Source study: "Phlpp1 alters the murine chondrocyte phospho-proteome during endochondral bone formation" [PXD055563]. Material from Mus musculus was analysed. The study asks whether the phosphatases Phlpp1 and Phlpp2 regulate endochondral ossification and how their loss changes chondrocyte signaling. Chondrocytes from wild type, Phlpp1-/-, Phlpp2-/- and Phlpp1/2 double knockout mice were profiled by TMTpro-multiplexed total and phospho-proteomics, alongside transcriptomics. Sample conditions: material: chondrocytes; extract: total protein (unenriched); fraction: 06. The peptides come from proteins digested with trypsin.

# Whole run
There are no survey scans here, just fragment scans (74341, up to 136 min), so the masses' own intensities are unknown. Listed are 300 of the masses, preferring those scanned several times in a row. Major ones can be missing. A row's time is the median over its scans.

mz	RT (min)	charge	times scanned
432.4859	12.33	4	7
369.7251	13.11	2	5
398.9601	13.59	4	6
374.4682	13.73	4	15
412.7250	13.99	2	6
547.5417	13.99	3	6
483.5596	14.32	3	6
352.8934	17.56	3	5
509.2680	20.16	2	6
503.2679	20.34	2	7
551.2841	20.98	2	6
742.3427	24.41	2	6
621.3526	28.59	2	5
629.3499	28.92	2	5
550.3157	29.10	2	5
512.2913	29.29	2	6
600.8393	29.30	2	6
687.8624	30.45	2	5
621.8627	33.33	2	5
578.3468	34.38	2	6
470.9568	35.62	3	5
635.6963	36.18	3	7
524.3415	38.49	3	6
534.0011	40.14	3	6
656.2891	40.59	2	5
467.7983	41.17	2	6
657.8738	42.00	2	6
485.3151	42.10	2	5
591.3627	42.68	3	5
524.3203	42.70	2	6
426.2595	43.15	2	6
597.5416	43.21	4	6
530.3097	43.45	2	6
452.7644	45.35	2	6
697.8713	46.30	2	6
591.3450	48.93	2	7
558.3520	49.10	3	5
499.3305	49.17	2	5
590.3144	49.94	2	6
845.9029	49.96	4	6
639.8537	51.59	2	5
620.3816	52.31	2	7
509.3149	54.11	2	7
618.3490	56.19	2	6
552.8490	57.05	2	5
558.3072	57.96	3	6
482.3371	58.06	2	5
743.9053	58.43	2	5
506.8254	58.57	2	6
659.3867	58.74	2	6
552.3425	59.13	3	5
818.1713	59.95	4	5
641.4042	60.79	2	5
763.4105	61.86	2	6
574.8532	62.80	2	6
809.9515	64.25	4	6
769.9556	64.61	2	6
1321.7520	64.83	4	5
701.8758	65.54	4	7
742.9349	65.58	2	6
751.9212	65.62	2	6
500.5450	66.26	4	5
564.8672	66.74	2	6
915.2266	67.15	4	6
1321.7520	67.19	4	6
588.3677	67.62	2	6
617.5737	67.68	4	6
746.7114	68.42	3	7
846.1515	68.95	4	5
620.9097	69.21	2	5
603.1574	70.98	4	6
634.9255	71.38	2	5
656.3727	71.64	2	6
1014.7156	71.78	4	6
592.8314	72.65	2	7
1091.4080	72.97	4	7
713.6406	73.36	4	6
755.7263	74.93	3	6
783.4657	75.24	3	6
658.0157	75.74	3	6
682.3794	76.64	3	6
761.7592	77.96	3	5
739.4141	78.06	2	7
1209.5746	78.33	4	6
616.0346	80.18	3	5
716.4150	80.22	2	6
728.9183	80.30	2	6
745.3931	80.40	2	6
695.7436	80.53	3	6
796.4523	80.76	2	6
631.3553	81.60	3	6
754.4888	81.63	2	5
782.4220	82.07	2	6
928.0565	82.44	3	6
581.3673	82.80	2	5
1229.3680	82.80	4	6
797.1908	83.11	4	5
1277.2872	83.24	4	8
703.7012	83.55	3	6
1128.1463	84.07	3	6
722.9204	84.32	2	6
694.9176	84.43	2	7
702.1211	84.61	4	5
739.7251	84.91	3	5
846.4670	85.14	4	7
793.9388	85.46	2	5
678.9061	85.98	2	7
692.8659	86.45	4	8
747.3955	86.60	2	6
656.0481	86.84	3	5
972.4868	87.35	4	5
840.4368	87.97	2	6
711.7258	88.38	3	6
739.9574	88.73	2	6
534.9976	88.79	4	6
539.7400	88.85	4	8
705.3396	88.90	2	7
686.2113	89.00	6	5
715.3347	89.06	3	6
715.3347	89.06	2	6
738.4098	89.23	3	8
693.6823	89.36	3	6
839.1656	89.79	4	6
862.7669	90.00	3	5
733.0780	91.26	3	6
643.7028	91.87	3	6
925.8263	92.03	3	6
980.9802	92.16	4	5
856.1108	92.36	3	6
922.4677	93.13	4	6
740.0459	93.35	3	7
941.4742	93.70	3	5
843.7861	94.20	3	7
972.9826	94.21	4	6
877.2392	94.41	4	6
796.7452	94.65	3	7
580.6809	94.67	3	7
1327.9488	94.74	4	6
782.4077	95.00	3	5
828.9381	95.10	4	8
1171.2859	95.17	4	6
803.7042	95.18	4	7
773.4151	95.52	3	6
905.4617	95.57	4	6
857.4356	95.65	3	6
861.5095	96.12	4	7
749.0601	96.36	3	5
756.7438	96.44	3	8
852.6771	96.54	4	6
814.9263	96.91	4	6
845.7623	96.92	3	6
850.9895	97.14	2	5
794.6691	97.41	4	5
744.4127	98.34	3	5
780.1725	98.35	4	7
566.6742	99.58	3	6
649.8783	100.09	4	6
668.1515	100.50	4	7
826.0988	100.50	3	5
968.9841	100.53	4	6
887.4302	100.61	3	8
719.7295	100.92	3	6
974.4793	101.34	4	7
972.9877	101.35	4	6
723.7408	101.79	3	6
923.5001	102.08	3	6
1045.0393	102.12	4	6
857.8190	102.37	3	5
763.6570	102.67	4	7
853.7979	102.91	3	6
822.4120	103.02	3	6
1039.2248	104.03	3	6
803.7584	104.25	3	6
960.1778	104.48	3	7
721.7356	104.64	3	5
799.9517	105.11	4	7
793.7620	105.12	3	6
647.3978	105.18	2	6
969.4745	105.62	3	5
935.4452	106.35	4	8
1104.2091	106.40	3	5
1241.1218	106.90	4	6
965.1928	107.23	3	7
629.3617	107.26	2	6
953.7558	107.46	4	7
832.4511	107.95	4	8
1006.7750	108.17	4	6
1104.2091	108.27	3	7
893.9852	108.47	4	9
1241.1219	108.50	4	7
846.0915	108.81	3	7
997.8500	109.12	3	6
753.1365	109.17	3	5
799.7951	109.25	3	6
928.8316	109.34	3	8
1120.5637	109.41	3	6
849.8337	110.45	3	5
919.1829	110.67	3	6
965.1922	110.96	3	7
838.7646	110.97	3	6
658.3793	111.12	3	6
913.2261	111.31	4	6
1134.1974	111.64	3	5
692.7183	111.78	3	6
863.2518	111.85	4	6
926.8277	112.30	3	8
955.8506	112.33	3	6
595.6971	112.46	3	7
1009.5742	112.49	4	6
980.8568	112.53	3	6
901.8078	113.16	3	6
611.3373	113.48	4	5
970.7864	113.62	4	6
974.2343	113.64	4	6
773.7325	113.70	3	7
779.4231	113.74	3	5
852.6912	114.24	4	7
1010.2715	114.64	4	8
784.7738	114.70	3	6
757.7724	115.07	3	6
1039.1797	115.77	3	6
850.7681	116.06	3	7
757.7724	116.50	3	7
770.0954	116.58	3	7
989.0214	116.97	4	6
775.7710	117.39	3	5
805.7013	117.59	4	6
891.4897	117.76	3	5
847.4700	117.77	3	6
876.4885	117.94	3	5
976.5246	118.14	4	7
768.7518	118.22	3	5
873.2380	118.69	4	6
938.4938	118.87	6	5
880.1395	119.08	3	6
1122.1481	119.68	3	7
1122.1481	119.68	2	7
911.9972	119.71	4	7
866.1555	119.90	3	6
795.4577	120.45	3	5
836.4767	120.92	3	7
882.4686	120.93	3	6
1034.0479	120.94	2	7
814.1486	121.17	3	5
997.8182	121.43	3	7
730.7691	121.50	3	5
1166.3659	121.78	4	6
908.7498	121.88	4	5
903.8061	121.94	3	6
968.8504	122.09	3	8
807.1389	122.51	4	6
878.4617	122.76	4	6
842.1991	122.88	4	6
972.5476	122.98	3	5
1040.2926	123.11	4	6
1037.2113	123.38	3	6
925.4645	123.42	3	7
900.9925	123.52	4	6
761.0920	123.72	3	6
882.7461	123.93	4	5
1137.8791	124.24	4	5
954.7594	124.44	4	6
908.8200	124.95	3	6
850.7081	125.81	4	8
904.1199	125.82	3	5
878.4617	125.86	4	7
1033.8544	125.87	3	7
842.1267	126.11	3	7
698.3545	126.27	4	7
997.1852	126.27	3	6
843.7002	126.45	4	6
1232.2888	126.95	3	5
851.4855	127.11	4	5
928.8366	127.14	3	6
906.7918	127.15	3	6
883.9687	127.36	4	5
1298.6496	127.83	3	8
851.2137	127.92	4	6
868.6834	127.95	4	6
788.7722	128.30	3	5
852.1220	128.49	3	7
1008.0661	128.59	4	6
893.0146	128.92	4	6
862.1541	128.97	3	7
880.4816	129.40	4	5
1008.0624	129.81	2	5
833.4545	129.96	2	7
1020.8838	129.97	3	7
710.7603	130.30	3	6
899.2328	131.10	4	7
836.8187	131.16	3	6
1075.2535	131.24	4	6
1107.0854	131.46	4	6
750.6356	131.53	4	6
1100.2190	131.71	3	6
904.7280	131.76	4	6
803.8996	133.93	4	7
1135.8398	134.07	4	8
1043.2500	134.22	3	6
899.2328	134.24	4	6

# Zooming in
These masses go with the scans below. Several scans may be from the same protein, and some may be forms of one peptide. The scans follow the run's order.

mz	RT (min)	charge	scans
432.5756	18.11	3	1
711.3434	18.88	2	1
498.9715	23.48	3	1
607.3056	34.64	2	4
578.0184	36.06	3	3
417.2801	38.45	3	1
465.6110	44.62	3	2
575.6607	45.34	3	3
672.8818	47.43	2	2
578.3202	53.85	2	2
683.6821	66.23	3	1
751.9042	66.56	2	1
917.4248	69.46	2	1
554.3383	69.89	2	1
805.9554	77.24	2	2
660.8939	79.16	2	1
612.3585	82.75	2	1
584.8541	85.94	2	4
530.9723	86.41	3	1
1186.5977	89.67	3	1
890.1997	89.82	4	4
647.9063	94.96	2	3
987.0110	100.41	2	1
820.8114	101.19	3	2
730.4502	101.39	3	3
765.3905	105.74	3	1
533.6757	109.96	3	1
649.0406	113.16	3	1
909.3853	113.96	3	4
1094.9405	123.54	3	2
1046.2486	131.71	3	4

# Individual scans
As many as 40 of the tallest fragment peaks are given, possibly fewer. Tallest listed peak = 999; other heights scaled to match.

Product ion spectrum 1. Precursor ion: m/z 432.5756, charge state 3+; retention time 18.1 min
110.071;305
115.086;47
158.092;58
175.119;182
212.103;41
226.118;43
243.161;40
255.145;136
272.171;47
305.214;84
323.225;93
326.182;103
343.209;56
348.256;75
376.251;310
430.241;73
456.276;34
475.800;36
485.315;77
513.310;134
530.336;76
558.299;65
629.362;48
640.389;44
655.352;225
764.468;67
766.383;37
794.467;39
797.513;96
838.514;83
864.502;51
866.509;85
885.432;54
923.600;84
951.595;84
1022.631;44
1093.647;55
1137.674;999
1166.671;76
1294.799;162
Explained peaks: 175.119: y1 +R, 343.209: y3 +PA, 430.241: y4 +S, 558.299: y5 +Q, 655.352: y6 +P, 376.251: b1 +(tmtpro)-A, 513.310: b2 +H, 158.092: y1-17, 326.182: y3-17, 766.383: y7-17, 348.256: a1, 485.315: a2, 110.071: imm. H, 305.214: intact tag
Interpretation: (tmtpro)-AHQPQSPAR
Assignment confidence: 95%
Next best: n/a

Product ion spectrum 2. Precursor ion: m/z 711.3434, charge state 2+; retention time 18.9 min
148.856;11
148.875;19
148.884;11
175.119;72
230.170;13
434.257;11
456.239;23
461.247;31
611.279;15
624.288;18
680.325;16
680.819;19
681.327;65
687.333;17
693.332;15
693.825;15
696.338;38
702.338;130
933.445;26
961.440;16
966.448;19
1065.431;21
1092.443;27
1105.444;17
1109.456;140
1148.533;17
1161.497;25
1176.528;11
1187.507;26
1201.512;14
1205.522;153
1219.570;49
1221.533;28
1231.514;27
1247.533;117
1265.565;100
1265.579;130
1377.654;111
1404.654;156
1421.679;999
Explained peaks: 175.119: y1 +R, 461.247: y4 +QSA, 966.448: y9, 456.239: b1 +(tmtpro)-E(na), 961.440: b6, 1176.528: b8 +QS, 933.445: a6, 1148.533: a8, 702.338: precursor-18^2, 1421.679: precursor
Interpretation: (tmtpro)-ESTTSEQSAR with a sodium ion in place of a proton (+21.982 Da); the site is not settled
Assignment confidence: 40%
Next best: n/a

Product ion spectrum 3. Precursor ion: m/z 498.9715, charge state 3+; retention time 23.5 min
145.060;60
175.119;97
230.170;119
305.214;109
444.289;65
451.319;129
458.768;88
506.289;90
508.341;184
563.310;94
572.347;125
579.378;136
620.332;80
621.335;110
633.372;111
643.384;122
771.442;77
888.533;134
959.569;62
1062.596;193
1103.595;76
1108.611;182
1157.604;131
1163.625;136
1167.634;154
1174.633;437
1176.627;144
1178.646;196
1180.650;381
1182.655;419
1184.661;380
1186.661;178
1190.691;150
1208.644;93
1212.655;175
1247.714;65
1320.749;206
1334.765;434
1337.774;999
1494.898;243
Explained peaks: 451.319: y1 +K(tmtpro), 508.341: y2 +G, 579.378: y3 +A, 458.768: b5^2, 572.347: b2-17, 643.384: b3-17, 771.442: b4-17, 1494.898: precursor, 305.214: intact tag
Interpretation: (tmtpro)-RQAQQAGK(tmtpro)
Assignment confidence: 90%
Next best: n/a

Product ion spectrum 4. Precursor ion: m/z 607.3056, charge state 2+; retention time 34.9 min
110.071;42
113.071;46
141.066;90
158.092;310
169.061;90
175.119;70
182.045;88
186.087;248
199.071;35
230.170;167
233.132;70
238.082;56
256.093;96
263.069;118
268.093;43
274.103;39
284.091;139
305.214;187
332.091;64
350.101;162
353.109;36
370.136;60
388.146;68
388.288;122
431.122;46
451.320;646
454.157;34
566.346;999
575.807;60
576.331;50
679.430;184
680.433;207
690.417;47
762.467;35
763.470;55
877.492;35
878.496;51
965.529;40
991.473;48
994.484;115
Explained peaks: 451.320: y1 +K(tmtpro), 566.346: y2 +D, 679.430: y3 +I, 186.087: b2 +NA, 388.146: b4 +SD, 762.467: y4-64, 877.492: y5-64, 169.061: b2-17, 256.093: b3-17, 370.136: b4-18, 158.092: a2, 263.069: int(DM(ox)), 274.103: int(ASD), 332.091: int(SDM(ox)-18), 350.101: int(SDM(ox)), 305.214: intact tag
Interpretation: NASDM(ox)IDK(tmtpro)
Assignment confidence: 99%
Next best: n/a

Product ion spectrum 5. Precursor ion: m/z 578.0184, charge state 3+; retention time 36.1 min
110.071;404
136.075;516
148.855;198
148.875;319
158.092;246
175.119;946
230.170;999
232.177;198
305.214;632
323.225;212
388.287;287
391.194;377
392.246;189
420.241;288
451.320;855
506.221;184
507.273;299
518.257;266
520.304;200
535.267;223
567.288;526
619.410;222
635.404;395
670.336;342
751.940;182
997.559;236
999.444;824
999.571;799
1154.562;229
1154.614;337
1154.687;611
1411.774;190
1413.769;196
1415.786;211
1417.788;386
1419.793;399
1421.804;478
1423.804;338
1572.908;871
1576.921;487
Explained peaks: 451.320: y1 +K(tmtpro), 305.214: intact tag
Interpretation: (tmtpro)-K(tmtpro)EQEASK(tmtpro)
Assignment confidence: 30%
Next best: (tmtpro)-K(tmtpro)EASEQK(tmtpro) (20%)
The evidence is split between these peptides.

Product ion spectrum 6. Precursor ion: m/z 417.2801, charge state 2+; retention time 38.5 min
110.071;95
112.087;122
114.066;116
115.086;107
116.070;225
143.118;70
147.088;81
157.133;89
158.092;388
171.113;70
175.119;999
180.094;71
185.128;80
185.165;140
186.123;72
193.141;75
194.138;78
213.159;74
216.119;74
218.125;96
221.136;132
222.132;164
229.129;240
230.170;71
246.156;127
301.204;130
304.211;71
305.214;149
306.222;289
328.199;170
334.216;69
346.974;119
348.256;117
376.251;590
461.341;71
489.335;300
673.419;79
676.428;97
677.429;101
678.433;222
Explained peaks: nothing assigned
Interpretation: unknown

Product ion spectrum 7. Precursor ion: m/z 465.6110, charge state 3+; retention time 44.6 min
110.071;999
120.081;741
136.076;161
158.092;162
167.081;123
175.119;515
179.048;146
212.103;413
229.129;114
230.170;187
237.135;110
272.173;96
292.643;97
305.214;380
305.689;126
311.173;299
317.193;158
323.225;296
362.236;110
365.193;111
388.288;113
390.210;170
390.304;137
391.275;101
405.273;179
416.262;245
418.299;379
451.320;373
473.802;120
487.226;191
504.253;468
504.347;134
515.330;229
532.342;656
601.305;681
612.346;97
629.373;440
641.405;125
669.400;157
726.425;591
Explained peaks: 175.119: y1 +R, 317.193: y3 +AA, 416.262: y4 +V, 515.330: y5 +V, 629.373: y6 +N, 726.425: y7 +P, 418.299: b1 +(tmtpro)-L, 532.342: b2 +N, 669.400: b3 +H, 158.092: y1-17, 229.129: y2-17, 612.346: y6-17, 390.304: a1, 504.347: a2, 641.405: a3, 212.103: int(PN), 311.173: int(PNV), 110.071: imm. H, 305.214: intact tag
Interpretation: (tmtpro)-LNHPNVVAAR
Assignment confidence: 99%
Next best: n/a

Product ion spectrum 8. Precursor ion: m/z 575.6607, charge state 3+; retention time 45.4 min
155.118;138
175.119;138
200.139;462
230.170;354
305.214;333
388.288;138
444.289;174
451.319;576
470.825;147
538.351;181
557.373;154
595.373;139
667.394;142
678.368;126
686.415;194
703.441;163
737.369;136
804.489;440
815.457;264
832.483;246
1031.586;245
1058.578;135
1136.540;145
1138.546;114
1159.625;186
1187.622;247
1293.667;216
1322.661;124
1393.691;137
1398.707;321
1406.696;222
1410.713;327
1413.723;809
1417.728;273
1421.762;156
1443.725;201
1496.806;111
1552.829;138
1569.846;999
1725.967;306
Explained peaks: 451.319: y1 +K(tmtpro), 538.351: y2 +S, 667.394: y3 +E, 703.441: b3 +(tmtpro)-RLE, 832.483: b4 +E, 1058.578: b6 +PE, 1187.622: b7 +E, 557.373: b2-17, 686.415: b3-17, 815.457: b4-17, 804.489: a4, 1159.625: a7, 305.214: intact tag
Interpretation: (tmtpro)-RLEEPEESK(tmtpro)
Assignment confidence: 99%
Next best: n/a

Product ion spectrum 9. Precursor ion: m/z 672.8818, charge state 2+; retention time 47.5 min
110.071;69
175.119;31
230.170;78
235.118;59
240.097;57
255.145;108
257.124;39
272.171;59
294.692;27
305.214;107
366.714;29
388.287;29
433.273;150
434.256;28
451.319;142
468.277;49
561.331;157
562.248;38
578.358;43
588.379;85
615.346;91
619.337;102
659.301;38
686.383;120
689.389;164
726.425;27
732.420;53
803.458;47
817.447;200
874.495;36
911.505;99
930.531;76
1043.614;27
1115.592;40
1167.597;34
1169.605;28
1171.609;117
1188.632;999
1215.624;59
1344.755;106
Explained peaks: 175.119: y1 +R, 272.171: y2 +P, 726.425: y7, 911.505: y9 +AN, 434.256: b1 +(tmtpro)-E, 619.337: b3 +AN, 732.420: b4 +L, 803.458: b5 +A, 874.495: b6 +A, 255.145: y2-17, 1344.755: precursor, 305.214: intact tag
Interpretation: (tmtpro)-EANLAAQAPR
Assignment confidence: 99%
Next best: n/a
Another precursor seems to contribute: (tmtpro)-QQQQLIQQQHK(tmtpro) [z=3] - 451.319: y1, 561.331: b2, 588.379: y2, 689.389: b3, 817.447: b4, 930.531: b5, 1043.614: b6

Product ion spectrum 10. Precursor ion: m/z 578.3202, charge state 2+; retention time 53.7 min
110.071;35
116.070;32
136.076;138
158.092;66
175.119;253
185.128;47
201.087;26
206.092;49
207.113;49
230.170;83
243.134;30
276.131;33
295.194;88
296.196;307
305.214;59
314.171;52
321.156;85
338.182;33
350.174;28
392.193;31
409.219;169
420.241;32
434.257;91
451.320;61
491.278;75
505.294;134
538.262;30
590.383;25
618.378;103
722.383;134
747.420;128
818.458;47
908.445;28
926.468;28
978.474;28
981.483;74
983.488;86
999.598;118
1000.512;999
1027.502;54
Explained peaks: 175.119: y1 +R, 338.182: y2 +Y, 409.219: y3 +A, 538.262: y4 +E, 722.383: y6 +AL, 434.257: b1 +(tmtpro)-E, 505.294: b2 +A, 618.378: b3 +L, 747.420: b4 +E, 818.458: b5 +A, 158.092: y1-17, 321.156: y2-17, 392.193: y3-17, 590.383: a3, 314.171: int(ALE), 136.076: imm. Y, 305.214: intact tag
Interpretation: (tmtpro)-EALEAYR
Assignment confidence: 99%
Next best: n/a

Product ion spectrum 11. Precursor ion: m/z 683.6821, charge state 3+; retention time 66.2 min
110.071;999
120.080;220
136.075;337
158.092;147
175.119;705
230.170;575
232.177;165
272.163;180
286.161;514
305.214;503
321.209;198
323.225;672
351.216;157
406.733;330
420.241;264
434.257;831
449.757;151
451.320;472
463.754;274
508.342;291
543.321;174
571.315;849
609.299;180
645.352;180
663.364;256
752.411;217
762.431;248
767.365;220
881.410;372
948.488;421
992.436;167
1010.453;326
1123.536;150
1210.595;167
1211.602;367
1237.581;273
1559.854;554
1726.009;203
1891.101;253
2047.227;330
Explained peaks: 175.119: y1 +R, 609.299: y5, 767.365: y7 +SA, 881.410: y8 +N, 1010.453: y9 +E, 1123.536: y10 +L, 1237.581: y11 +N, 434.257: b1 +(tmtpro)-E, 571.315: b2 +H, 286.161: b2^2, 406.733: b4^2 +LQ, 463.754: b5^2 +N, 158.092: y1-17, 992.436: y9-18, 543.321: a2, 110.071: imm. H, 120.080: imm. F, 305.214: intact tag
Interpretation: (tmtpro)-EHLQNLENSAFTADR
Assignment confidence: 99%
Next best: n/a

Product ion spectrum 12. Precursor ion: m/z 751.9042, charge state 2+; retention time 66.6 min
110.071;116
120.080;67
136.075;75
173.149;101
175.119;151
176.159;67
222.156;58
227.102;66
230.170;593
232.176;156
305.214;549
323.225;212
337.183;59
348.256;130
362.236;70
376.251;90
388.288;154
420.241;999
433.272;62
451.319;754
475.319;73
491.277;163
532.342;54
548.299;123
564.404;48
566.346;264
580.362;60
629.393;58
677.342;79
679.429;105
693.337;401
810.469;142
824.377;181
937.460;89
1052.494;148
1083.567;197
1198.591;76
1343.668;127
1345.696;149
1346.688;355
Compared with scan 4, this peptide measures about 289.20 Da heavier. Shared peaks include that scan's y1, y2 and y3.
Explained peaks: 451.319: y1 +K(tmtpro), 566.346: y2 +D, 679.429: y3 +I, 810.469: y4 +M, 1083.567: y7 +ASD, 420.241: b1 +(tmtpro)-N(deam), 491.277: b2 +A, 693.337: b4 +SD, 824.377: b5 +M, 937.460: b6 +I, 1052.494: b7 +D, 305.214: intact tag
Interpretation: (tmtpro)-N(deam)ASDMIDK(tmtpro)
Assignment confidence: 99%
Next best: n/a

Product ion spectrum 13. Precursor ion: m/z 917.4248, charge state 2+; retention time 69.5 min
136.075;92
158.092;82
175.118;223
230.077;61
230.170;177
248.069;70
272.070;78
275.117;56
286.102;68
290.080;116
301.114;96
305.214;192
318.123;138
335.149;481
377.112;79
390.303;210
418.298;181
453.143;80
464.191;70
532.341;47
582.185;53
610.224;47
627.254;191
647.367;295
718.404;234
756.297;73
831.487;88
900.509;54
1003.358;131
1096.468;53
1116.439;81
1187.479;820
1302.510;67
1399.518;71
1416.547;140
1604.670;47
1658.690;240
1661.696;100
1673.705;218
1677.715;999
Explained peaks: 175.118: y1 +R, 335.149: y2 +C(cam), 464.191: y3 +E, 627.254: y4 +Y, 756.297: y5 +E, 1003.358: y7 +SC(cam), 1116.439: y8 +L, 1187.479: y9 +A, 1302.510: y10 +D, 1416.547: y11 +N, 418.298: b1 +(tmtpro)-I, 532.341: b2 +N, 647.367: b3 +D, 718.404: b4 +A, 831.487: b5 +L, 158.092: y1-17, 318.123: y2-17, 610.224: y4-17, 1399.518: y11-17, 900.509: b6-18, 390.303: a1, 230.077: int(ND), 248.069: int(SC(cam)), 272.070: int(C(cam)E-18), 290.080: int(C(cam)E), 301.114: int(NDA), 377.112: int(SC(cam)E), 453.143: int(C(cam)EY), 582.185: int(C(cam)EYE), 136.075: imm. Y, 305.214: intact tag
Interpretation: (tmtpro)-INDALSC(cam)EYEC(cam)R
Assignment confidence: 99%
Next best: n/a

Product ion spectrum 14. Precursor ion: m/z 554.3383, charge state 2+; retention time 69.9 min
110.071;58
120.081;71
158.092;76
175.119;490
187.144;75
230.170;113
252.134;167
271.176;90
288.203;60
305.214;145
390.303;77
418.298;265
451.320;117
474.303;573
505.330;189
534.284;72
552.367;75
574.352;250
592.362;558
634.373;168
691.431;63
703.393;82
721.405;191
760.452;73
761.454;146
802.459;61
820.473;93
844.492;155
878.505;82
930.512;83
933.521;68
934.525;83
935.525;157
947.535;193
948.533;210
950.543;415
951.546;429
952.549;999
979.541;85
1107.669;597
Explained peaks: 175.119: y1 +R, 288.203: y2 +L, 474.303: y4 +SV, 418.298: b1 +(tmtpro)-L, 634.373: b3 +TD, 721.405: b4 +S, 820.473: b5 +V, 158.092: y1-17, 271.176: y2-17, 703.393: b4-18, 802.459: b5-18, 390.303: a1, 1107.669: precursor, 305.214: intact tag
Interpretation: (tmtpro)-LTDSVLR
Assignment confidence: 99%
Next best: n/a

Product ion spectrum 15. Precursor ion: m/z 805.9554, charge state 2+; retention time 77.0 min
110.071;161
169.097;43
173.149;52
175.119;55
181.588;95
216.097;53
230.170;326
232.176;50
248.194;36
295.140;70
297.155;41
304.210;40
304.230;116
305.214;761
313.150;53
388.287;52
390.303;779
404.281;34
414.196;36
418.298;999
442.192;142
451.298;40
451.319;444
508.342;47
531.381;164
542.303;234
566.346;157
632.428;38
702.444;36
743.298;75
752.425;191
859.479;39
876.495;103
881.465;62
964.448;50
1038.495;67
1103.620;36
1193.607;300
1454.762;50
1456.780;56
Explained peaks: 451.319: y1 +K(tmtpro), 566.346: y2 +D, 752.425: y3 +W, 881.465: y4 +E, 1193.607: y7 +PSQ, 418.298: b1 +(tmtpro)-L, 859.479: b5, 390.303: a1, 216.097: int(SQ), 295.140: int(PSQ-18), 313.150: int(PSQ), 442.192: int(PSQE), 743.298: int(PSQEWD), 305.214: intact tag
Interpretation: (tmtpro)-LPSQEWDK(tmtpro)
Assignment confidence: 98%
Next best: n/a

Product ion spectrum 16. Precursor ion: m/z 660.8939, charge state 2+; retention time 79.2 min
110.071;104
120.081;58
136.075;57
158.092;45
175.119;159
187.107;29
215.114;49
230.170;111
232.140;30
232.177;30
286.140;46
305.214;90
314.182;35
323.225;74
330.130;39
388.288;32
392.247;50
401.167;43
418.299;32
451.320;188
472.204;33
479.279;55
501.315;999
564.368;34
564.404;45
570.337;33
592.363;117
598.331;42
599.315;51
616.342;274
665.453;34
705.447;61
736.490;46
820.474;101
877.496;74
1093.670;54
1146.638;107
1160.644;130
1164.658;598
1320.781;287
Explained peaks: 175.119: y1 +R, 232.140: y2 +G, 501.315: y5 +GLV, 616.342: y6 +N(deam), 392.247: b1 +(tmtpro)-S, 479.279: b2 +S, 592.363: b3 +L, 705.447: b4 +I, 820.474: b5 +N(deam), 877.496: b6 +G, 158.092: y1-17, 215.114: y2-17, 314.182: y3-17, 599.315: y6-17, 564.368: a3, 1320.781: precursor, 286.140: int(IN(deam)G), 305.214: intact tag
Interpretation: (tmtpro)-SSLIN(deam)GLVGR
Assignment confidence: 99%
Next best: n/a

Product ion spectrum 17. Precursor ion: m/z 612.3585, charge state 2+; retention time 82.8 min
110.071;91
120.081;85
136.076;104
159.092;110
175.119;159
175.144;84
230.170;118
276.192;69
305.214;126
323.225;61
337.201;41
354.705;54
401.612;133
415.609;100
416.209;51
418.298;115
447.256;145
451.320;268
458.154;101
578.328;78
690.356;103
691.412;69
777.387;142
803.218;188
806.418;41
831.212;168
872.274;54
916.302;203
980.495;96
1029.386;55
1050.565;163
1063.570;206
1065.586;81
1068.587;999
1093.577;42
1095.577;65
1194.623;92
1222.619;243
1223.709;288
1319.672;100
Explained peaks: 175.119: y1 +R, 806.418: y7, 418.298: b1 +(tmtpro)-L, 578.328: b2 +C(cam), 691.412: b3 +L, 1223.709: precursor, 305.214: intact tag
Interpretation: (tmtpro)-LC(cam)LLSSAR
Assignment confidence: 90%
Next best: n/a

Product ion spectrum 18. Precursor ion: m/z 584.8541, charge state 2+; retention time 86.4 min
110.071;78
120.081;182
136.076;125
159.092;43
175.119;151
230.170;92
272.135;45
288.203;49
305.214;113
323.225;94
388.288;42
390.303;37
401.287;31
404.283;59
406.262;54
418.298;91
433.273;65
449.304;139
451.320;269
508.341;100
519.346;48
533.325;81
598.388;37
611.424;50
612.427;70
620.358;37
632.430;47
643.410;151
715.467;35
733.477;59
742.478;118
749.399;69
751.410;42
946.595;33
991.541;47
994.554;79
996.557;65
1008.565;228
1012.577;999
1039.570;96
Explained peaks: 175.119: y1 +R, 751.410: y6, 418.298: b1 +(tmtpro)-L, 519.346: b2 +T, 632.430: b3 +L, 733.477: b4 +T, 272.135: y2-17, 715.467: b4-18, 390.303: a1, 120.081: imm. F, 305.214: intact tag
Interpretation: (tmtpro)-LTLTFNR
Assignment confidence: 99%
Next best: n/a

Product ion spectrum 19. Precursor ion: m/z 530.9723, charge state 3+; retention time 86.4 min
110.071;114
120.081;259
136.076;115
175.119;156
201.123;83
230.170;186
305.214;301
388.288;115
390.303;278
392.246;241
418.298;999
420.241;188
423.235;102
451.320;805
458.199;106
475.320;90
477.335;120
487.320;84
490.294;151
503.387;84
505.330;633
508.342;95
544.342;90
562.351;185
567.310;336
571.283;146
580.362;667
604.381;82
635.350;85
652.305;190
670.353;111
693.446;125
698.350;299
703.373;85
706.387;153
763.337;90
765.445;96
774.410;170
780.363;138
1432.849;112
Explained peaks: 451.320: y1 +K(tmtpro), 580.362: y2 +E, 693.446: y3 +I, 458.199: b4, 571.283: b5 +L, 670.353: b6 +V, 562.351: y2-18, 305.214: intact tag
Interpretation: SNQQLVDIIEK(tmtpro)
Assignment confidence: 99%
Next best: n/a

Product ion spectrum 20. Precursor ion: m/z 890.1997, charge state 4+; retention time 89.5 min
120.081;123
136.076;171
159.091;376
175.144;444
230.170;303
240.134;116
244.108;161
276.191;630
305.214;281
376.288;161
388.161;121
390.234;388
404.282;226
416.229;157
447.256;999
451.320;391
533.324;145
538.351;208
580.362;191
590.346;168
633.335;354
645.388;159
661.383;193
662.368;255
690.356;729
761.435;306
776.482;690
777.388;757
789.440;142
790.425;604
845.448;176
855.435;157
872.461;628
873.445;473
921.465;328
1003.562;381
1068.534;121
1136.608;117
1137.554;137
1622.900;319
Explained peaks: 451.320: y1 +K(tmtpro), 538.351: y2 +S, 1136.608: y8, 590.346: b3 +(tmtpro)-GEV, 661.383: b4 +A, 790.425: b5 +E, 921.465: b6 +M, 1068.534: b7 +F, 1137.554: b8-18, 240.134: int(PAA), 645.388: int(PK(tmtpro)D), 120.081: imm. F, 136.076: imm. Y, 305.214: intact tag
Interpretation: (tmtpro)-GEVAEMFSYEESNPK(tmtpro)DPAAETESK(tmtpro)
Assignment confidence: 90%
Next best: n/a

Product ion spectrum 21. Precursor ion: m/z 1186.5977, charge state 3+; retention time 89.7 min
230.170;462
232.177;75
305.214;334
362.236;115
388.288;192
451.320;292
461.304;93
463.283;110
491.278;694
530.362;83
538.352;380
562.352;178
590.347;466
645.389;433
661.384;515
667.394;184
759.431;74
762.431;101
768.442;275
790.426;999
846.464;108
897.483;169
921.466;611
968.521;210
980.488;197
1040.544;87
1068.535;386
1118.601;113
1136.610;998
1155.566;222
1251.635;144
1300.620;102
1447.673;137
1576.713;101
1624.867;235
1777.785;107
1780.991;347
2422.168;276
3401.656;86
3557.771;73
Same neutral mass as scan 20, in a different charge state and at about the same time. The peaks in common include scan 20's b3, b4, b5, b6, b7, y1, y2 and y8.
Explained peaks: 451.320: y1 +K(tmtpro), 538.352: y2 +S, 667.394: y3 +E, 768.442: y4 +T, 897.483: y5 +E, 968.521: y6 +A, 1136.610: y8 +PA, 1251.635: y9 +D, 1780.991: y11 +PK(tmtpro), 362.236: b1 +(tmtpro)-G, 491.278: b2 +E, 590.347: b3 +V, 661.384: b4 +A, 790.426: b5 +E, 921.466: b6 +M, 1068.535: b7 +F, 1155.566: b8 +S, 1447.673: b10 +YE, 1576.713: b11 +E, 1777.785: b13 +SN, 2422.168: b16 +PK(tmtpro)D, 1118.601: y8-18, 1300.620: b9-18, 463.283: a2, 562.352: a3, 762.431: a5, 1040.544: a7, 3557.771: precursor, 530.362: int(PK(tmtpro)), 645.389: int(PK(tmtpro)D), 759.431: int(NPK(tmtpro)D), 305.214: intact tag
Interpretation: (tmtpro)-GEVAEMFSYEESNPK(tmtpro)DPAAETESK(tmtpro)
Assignment confidence: 99%
Next best: n/a

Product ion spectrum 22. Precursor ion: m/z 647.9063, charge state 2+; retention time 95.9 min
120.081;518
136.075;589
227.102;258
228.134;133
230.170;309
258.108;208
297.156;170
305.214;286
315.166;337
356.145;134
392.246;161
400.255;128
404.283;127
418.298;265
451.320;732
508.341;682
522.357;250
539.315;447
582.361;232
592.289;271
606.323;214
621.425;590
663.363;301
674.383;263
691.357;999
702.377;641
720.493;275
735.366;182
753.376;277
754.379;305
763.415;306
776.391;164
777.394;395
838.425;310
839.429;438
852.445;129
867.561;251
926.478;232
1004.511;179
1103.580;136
Explained peaks: 451.320: y1 +K(tmtpro), 508.341: y2 +G, 621.425: y3 +I, 720.493: y4 +V, 867.561: y5 +F, 315.166: b3 +LSN, 674.383: b6 +IFV, 582.361: y8-18^2, 297.156: b3-18, 120.081: imm. F, 305.214: intact tag
Interpretation: LSNIFVIGK(tmtpro)
Assignment confidence: 98%
Next best: n/a

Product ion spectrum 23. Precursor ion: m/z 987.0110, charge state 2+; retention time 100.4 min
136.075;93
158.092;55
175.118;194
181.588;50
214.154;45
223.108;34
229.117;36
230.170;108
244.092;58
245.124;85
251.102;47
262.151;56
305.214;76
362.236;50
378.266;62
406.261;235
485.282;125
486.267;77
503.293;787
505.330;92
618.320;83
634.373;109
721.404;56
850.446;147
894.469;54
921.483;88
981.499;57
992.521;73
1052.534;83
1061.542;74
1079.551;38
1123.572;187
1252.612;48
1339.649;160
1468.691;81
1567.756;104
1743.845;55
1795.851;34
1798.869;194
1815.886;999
Explained peaks: 175.118: y1 +R, 262.151: y2 +S, 503.293: y4 +QI, 618.320: y5 +D, 894.469: y7 +YL, 981.499: y8 +S, 1052.534: y9 +A, 1123.572: y10 +A, 1252.612: y11 +E, 1339.649: y12 +S, 1468.691: y13 +E, 1567.756: y14 +V, 406.261: b1 +(tmtpro)-T, 505.330: b2 +V, 634.373: b3 +E, 721.404: b4 +S, 850.446: b5 +E, 921.483: b6 +A, 992.521: b7 +A, 1079.551: b8 +S, 158.092: y1-17, 245.124: y2-17, 485.282: y4-18, 486.267: y4-17, 1061.542: b8-18, 378.266: a1, 223.108: int(SY-28), 229.117: int(VE), 244.092: int(DQ), 251.102: int(SY), 136.075: imm. Y, 305.214: intact tag
Interpretation: (tmtpro)-TVESEAASYLDQISR
Assignment confidence: 99%
Next best: n/a

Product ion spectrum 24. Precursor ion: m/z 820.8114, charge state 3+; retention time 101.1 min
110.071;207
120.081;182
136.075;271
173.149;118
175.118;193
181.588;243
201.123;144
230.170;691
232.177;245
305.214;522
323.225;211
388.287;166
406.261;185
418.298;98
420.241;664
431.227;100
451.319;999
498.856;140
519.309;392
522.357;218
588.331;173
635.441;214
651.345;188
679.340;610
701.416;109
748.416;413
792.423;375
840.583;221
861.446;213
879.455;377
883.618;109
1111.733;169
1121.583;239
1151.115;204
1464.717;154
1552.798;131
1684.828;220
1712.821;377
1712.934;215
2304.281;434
Explained peaks: 451.319: y1 +K(tmtpro), 883.618: y2 +K(tmtpro), 498.856: y3^2 +L, 1111.733: y4 +D, 420.241: b1 +(tmtpro)-D, 519.309: b2 +V, 679.340: b3 +C(cam), 792.423: b4 +I, 879.455: b5 +S, 1121.583: b7 +LE, 1464.717: b10 +IDD, 861.446: b5-18, 651.345: a3, 201.123: int(IS), 305.214: intact tag
Interpretation: (tmtpro)-DVC(cam)ISLEIDDLK(tmtpro)K(tmtpro)
Assignment confidence: 99%
Next best: n/a
Another precursor seems to contribute: (tmtpro)-TLNDMRQEYEQLIAK(tmtpro) [z=3] - 522.357: y2, 635.441: y3, 748.416: b4, 1712.821: b11, 1712.934: y11

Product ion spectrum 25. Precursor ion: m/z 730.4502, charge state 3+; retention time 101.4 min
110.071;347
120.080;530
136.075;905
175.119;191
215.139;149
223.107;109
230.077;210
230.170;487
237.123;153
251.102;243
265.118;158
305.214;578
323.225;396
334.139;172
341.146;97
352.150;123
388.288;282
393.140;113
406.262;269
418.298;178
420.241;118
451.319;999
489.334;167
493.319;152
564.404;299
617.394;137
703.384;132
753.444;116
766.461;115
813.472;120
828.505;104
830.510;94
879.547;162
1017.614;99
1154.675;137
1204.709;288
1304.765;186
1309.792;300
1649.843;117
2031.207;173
Explained peaks: 451.319: y1 +K(tmtpro), 564.404: y2 +L, 766.461: y4 +SD, 879.547: y5 +L, 1204.709: y8 +PID, 406.262: b1 +(tmtpro)-T, 493.319: b3^2 +FK(tmtpro), 813.472: b9^2, 120.080: imm. F, 305.214: intact tag
Interpretation: (tmtpro)-TFK(tmtpro)PIDLSDLK(tmtpro)
Assignment confidence: 99%
Next best: n/a

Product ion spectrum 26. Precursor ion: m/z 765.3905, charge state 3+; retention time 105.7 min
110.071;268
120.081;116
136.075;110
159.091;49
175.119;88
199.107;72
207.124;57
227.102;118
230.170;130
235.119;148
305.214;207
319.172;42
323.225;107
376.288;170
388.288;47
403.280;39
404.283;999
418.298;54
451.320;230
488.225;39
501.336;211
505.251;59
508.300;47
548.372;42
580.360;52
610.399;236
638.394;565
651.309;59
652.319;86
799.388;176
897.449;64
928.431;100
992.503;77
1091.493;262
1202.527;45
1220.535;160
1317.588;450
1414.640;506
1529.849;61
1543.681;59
Explained peaks: 175.119: y1 +R, 319.172: y3 +GS, 505.251: y4 +W, 652.319: y5 +F, 799.388: y6 +F, 928.431: y7 +E, 1091.493: y8 +Y, 1220.535: y9 +E, 1317.588: y10 +P, 1414.640: y11 +P, 1543.681: y12 +E, 404.283: b1 +(tmtpro)-V, 501.336: b2 +P, 638.394: b3 +H, 488.225: y4-17, 1202.527: y9-18, 376.288: a1, 610.399: a3, 199.107: int(EP-28), 207.124: int(PH-28), 227.102: int(EP), 235.119: int(PH), 110.071: imm. H, 120.081: imm. F, 136.075: imm. Y, 159.091: imm. W, 305.214: intact tag
Interpretation: (tmtpro)-VPHIEPPEYEFFWGSR
Assignment confidence: 99%
Next best: n/a

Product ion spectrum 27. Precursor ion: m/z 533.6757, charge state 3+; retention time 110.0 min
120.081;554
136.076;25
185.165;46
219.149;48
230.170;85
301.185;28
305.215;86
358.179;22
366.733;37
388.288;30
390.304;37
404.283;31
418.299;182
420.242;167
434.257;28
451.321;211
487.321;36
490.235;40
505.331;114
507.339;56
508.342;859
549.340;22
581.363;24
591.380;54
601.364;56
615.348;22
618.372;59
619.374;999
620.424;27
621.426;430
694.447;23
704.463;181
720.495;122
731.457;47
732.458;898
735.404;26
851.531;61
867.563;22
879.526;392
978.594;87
Against scan 22, the neutral mass is about 304.21 Da heavier. Shared peaks include that scan's y1, y2, y3, y4 and y5. Moved by the same mass: scan 22's b3 to 619.374, b6 to 978.594.
Explained peaks: 451.321: y1 +K(tmtpro), 508.342: y2 +G, 621.426: y3 +I, 720.495: y4 +V, 867.563: y5 +F, 418.299: b1 +(tmtpro)-L, 505.331: b2 +S, 619.374: b3 +N, 732.458: b4 +I, 879.526: b5 +F, 978.594: b6 +V, 487.321: b2-18, 601.364: b3-18, 390.304: a1, 591.380: a3, 704.463: a4, 851.531: a5, 120.081: imm. F, 305.215: intact tag
Interpretation: (tmtpro)-LSNIFVIGK(tmtpro)
Assignment confidence: 99%
Next best: n/a

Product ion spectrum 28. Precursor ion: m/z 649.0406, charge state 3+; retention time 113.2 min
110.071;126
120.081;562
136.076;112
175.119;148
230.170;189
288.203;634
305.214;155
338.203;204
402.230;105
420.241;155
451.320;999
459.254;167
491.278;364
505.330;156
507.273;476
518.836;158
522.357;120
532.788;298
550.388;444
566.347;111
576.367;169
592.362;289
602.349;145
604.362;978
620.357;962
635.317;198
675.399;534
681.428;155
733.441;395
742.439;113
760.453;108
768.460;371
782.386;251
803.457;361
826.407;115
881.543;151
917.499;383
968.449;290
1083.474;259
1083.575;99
Explained peaks: 451.320: y1 +K(tmtpro), 550.388: y2 +V, 681.428: y3 +M, 768.460: y4 +S, 881.543: y5 +L, 491.278: b2 +(tmtpro)-GE, 604.362: b3 +I, 675.399: b4 +A, 803.457: b5 +Q, 917.499: b6 +N, 576.367: a3, 120.081: imm. F, 305.214: intact tag
Interpretation: (tmtpro)-GEIAQNFLSMVK(tmtpro)
Assignment confidence: 99%
Next best: n/a
Another precursor seems to contribute: (tmtpro)-DSLLQDGEFTMDLR [z=3] - 175.119: y1, 288.203: y2, 507.273: b2, 620.357: b3, 635.317: y5, 733.441: b4, 782.386: y6, 968.449: y8, 1083.474: y9

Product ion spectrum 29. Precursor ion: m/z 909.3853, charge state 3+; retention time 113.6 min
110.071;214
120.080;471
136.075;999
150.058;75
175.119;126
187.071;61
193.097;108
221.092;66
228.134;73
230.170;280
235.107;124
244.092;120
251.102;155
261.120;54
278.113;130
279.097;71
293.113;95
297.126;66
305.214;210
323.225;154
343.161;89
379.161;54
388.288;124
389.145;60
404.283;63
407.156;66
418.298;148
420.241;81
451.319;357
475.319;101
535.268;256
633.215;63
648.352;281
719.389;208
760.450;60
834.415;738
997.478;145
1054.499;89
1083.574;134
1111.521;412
Explained peaks: 150.058: y1 +M, 297.126: y2 +F, 420.241: b1 +(tmtpro)-D, 535.268: b2 +D, 648.352: b3 +L, 719.389: b4 +A, 834.415: b5 +D, 997.478: b6 +Y, 1054.499: b7 +G, 1111.521: b8 +G, 187.071: int(AD), 193.097: int(YG-28), 221.092: int(YG), 228.134: int(VQ), 244.092: int(QD), 251.102: int(DY-28), 278.113: int(YGG), 279.097: int(DY), 293.113: int(YE), 343.161: int(VQD), 407.156: int(QDY), 120.080: imm. F, 136.075: imm. Y, 305.214: intact tag
Interpretation: (tmtpro)-DDLADYGGYEGGYVQDYEDFM
Assignment confidence: 99%
Next best: n/a

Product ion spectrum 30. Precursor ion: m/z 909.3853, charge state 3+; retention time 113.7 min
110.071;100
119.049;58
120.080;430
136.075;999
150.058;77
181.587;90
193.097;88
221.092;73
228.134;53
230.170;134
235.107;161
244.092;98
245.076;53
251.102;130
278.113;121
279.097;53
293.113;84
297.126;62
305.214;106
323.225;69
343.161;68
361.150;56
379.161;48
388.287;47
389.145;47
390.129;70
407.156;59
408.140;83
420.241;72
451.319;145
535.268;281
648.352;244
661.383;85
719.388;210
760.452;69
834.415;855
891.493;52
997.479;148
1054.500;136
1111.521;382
The same precursor as scan 29 and at about the same time. The peaks in common include that scan's b3, b4, b5, b6, b7, b8, y1 and y2.
Explained peaks: 150.058: y1 +M, 297.126: y2 +F, 420.241: b1 +(tmtpro)-D, 535.268: b2 +D, 648.352: b3 +L, 719.388: b4 +A, 834.415: b5 +D, 997.479: b6 +Y, 1054.500: b7 +G, 1111.521: b8 +G, 193.097: int(YG-28), 221.092: int(YG), 228.134: int(VQ), 244.092: int(QD), 245.076: int(ED), 251.102: int(DY-28), 278.113: int(YGG), 279.097: int(DY), 293.113: int(YE), 343.161: int(VQD), 390.129: int(DYE-18), 407.156: int(QDY), 408.140: int(DYE), 120.080: imm. F, 136.075: imm. Y, 305.214: intact tag
Interpretation: (tmtpro)-DDLADYGGYEGGYVQDYEDFM
Assignment confidence: 99%
Next best: n/a

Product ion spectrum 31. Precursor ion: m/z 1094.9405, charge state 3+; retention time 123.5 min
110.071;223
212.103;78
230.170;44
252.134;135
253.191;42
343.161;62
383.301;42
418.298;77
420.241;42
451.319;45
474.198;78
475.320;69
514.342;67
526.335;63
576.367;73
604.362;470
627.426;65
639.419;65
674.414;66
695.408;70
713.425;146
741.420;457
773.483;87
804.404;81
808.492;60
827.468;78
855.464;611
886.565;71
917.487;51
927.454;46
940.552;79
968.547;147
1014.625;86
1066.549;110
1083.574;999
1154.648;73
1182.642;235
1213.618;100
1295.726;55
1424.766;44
Explained peaks: 1213.618: y11, 674.414: b3 +(tmtpro)-QLQ, 773.483: b4 +V, 886.565: b5 +L, 1014.625: b7 +AG
Interpretation: (tmtpro)-QLQVLAGIYPIAQIQEPYTSVGYLASR
Assignment confidence: 60%
Next best: n/a

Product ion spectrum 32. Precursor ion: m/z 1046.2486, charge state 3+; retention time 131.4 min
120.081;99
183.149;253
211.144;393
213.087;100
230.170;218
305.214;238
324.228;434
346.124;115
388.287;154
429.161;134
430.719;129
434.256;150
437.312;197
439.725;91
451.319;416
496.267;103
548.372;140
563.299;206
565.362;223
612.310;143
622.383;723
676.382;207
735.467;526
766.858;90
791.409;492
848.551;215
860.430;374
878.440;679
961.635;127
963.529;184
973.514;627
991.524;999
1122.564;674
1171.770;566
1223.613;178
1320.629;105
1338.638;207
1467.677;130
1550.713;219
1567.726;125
Explained peaks: 451.319: y1 +K(tmtpro), 565.362: y2 +N, 622.383: y3 +G, 735.467: y4 +L, 848.551: y5 +I, 961.635: y6 +L, 1171.770: y8 +PI, 434.256: b1 +(tmtpro)-E, 563.299: b2 +E, 676.382: b3 +L, 791.409: b4 +D, 878.440: b5 +S, 991.524: b6 +L, 1122.564: b7 +M, 1223.613: b8 +T, 1338.638: b9 +D, 1467.677: b10 +E, 860.430: b5-18, 973.514: b6-18, 1320.629: b9-18, 1550.713: b11-18, 963.529: a6, 183.149: int(PI-28), 211.144: int(PI), 324.228: int(PIL), 346.124: int(TDE), 437.312: int(PILI), 305.214: intact tag
Interpretation: (tmtpro)-EELDSLMTDETIANVPILILGNK(tmtpro)
Assignment confidence: 99%
Next best: n/a

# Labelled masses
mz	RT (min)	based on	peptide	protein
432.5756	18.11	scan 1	(tmtpro)-AHQPQSPAR	Ndn
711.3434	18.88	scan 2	(tmtpro)-ESTTSEQSAR plus a sodium ion in place of a proton (+21.982 Da), site not determined (only a guess)	Atp5f1c, if the peptide is right
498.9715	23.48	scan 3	(tmtpro)-RQAQQAGK(tmtpro)	Erh
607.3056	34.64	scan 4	NASDM(ox)IDK(tmtpro)	Atp5f1c
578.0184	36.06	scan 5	(tmtpro)-K(tmtpro)EQEASK(tmtpro) (only a guess)	-
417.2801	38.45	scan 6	unlabelled	-
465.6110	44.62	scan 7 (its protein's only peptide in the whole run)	(tmtpro)-LNHPNVVAAR	Ikbkb (rests on one peptide)
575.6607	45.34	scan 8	(tmtpro)-RLEEPEESK(tmtpro)	Eif3j1 (or a close relative)
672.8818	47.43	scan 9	(tmtpro)-EANLAAQAPR	Ndn
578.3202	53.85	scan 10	(tmtpro)-EALEAYR	Pole3
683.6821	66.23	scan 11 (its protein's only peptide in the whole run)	(tmtpro)-EHLQNLENSAFTADR	Usp3 (rests on one peptide)
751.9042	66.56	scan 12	(tmtpro)-N(deam)ASDMIDK(tmtpro)	Atp5f1c
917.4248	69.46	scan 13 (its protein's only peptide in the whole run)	(tmtpro)-INDALSC(cam)EYEC(cam)R	Fam98b (rests on one peptide)
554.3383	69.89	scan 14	(tmtpro)-LTDSVLR	Wdr82
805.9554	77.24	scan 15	(tmtpro)-LPSQEWDK(tmtpro)	Alg2
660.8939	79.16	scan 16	(tmtpro)-SSLIN(deam)GLVGR	Gnl1
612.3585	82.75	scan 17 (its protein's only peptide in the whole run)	(tmtpro)-LC(cam)LLSSAR	Dnmt1 (rests on one peptide)
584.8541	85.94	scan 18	(tmtpro)-LTLTFNR	Atp5f1c
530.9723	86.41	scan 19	SNQQLVDIIEK(tmtpro)	Psme3
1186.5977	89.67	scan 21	(tmtpro)-GEVAEMFSYEESNPK(tmtpro)DPAAETESK(tmtpro)	Hm13
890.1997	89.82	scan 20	(tmtpro)-GEVAEMFSYEESNPK(tmtpro)DPAAETESK(tmtpro)	Hm13
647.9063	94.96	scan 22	LSNIFVIGK(tmtpro)	Rps4x
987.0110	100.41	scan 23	(tmtpro)-TVESEAASYLDQISR	Psme3
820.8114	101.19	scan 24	(tmtpro)-DVC(cam)ISLEIDDLK(tmtpro)K(tmtpro)	Eif3j1 (or a close relative)
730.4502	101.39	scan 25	(tmtpro)-TFK(tmtpro)PIDLSDLK(tmtpro)	Mcrip1
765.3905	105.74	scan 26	(tmtpro)-VPHIEPPEYEFFWGSR	Ndn
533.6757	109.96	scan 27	(tmtpro)-LSNIFVIGK(tmtpro)	Rps4x
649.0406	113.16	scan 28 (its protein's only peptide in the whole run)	(tmtpro)-GEIAQNFLSMVK(tmtpro)	Urb2 (rests on one peptide)
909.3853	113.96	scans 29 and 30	(tmtpro)-DDLADYGGYEGGYVQDYEDFM	Eif3j1 (or a close relative)
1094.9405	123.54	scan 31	(tmtpro)-QLQVLAGIYPIAQIQEPYTSVGYLASR (uncertain)	Gnl1, if the peptide is right
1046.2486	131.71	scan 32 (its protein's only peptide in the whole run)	(tmtpro)-EELDSLMTDETIANVPILILGNK(tmtpro)	Sar1b (rests on one peptide)

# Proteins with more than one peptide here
- Scans 1, 9 and 26: 3 peptides of Necdin (Ndn, P25233). These scans cover residues 83-91, 254-269 and 310-319 of its 325 residues.
- Scans 4, 12 and 18: 2 peptides of ATP synthase F(1) complex subunit gamma, mitochondrial (Atp5f1c, Q91VR2). These scans cover residues 263-277 of its 298 residues. Scan 2 may belong here too.
- Scans 8, 24, 29 and 30: 3 peptides of Eukaryotic translation initiation factor 3 subunit J-A (Eif3j1, Q3UGC7). These scans cover residues 101-109, 189-201 and 241-261 of its 261 residues. Each could also come from a close relative.
- Scans 19 and 23: 2 peptides of Proteasome activator complex subunit 3 (Psme3, P61290). These scans cover residues 111-121 and 167-181 of its 254 residues.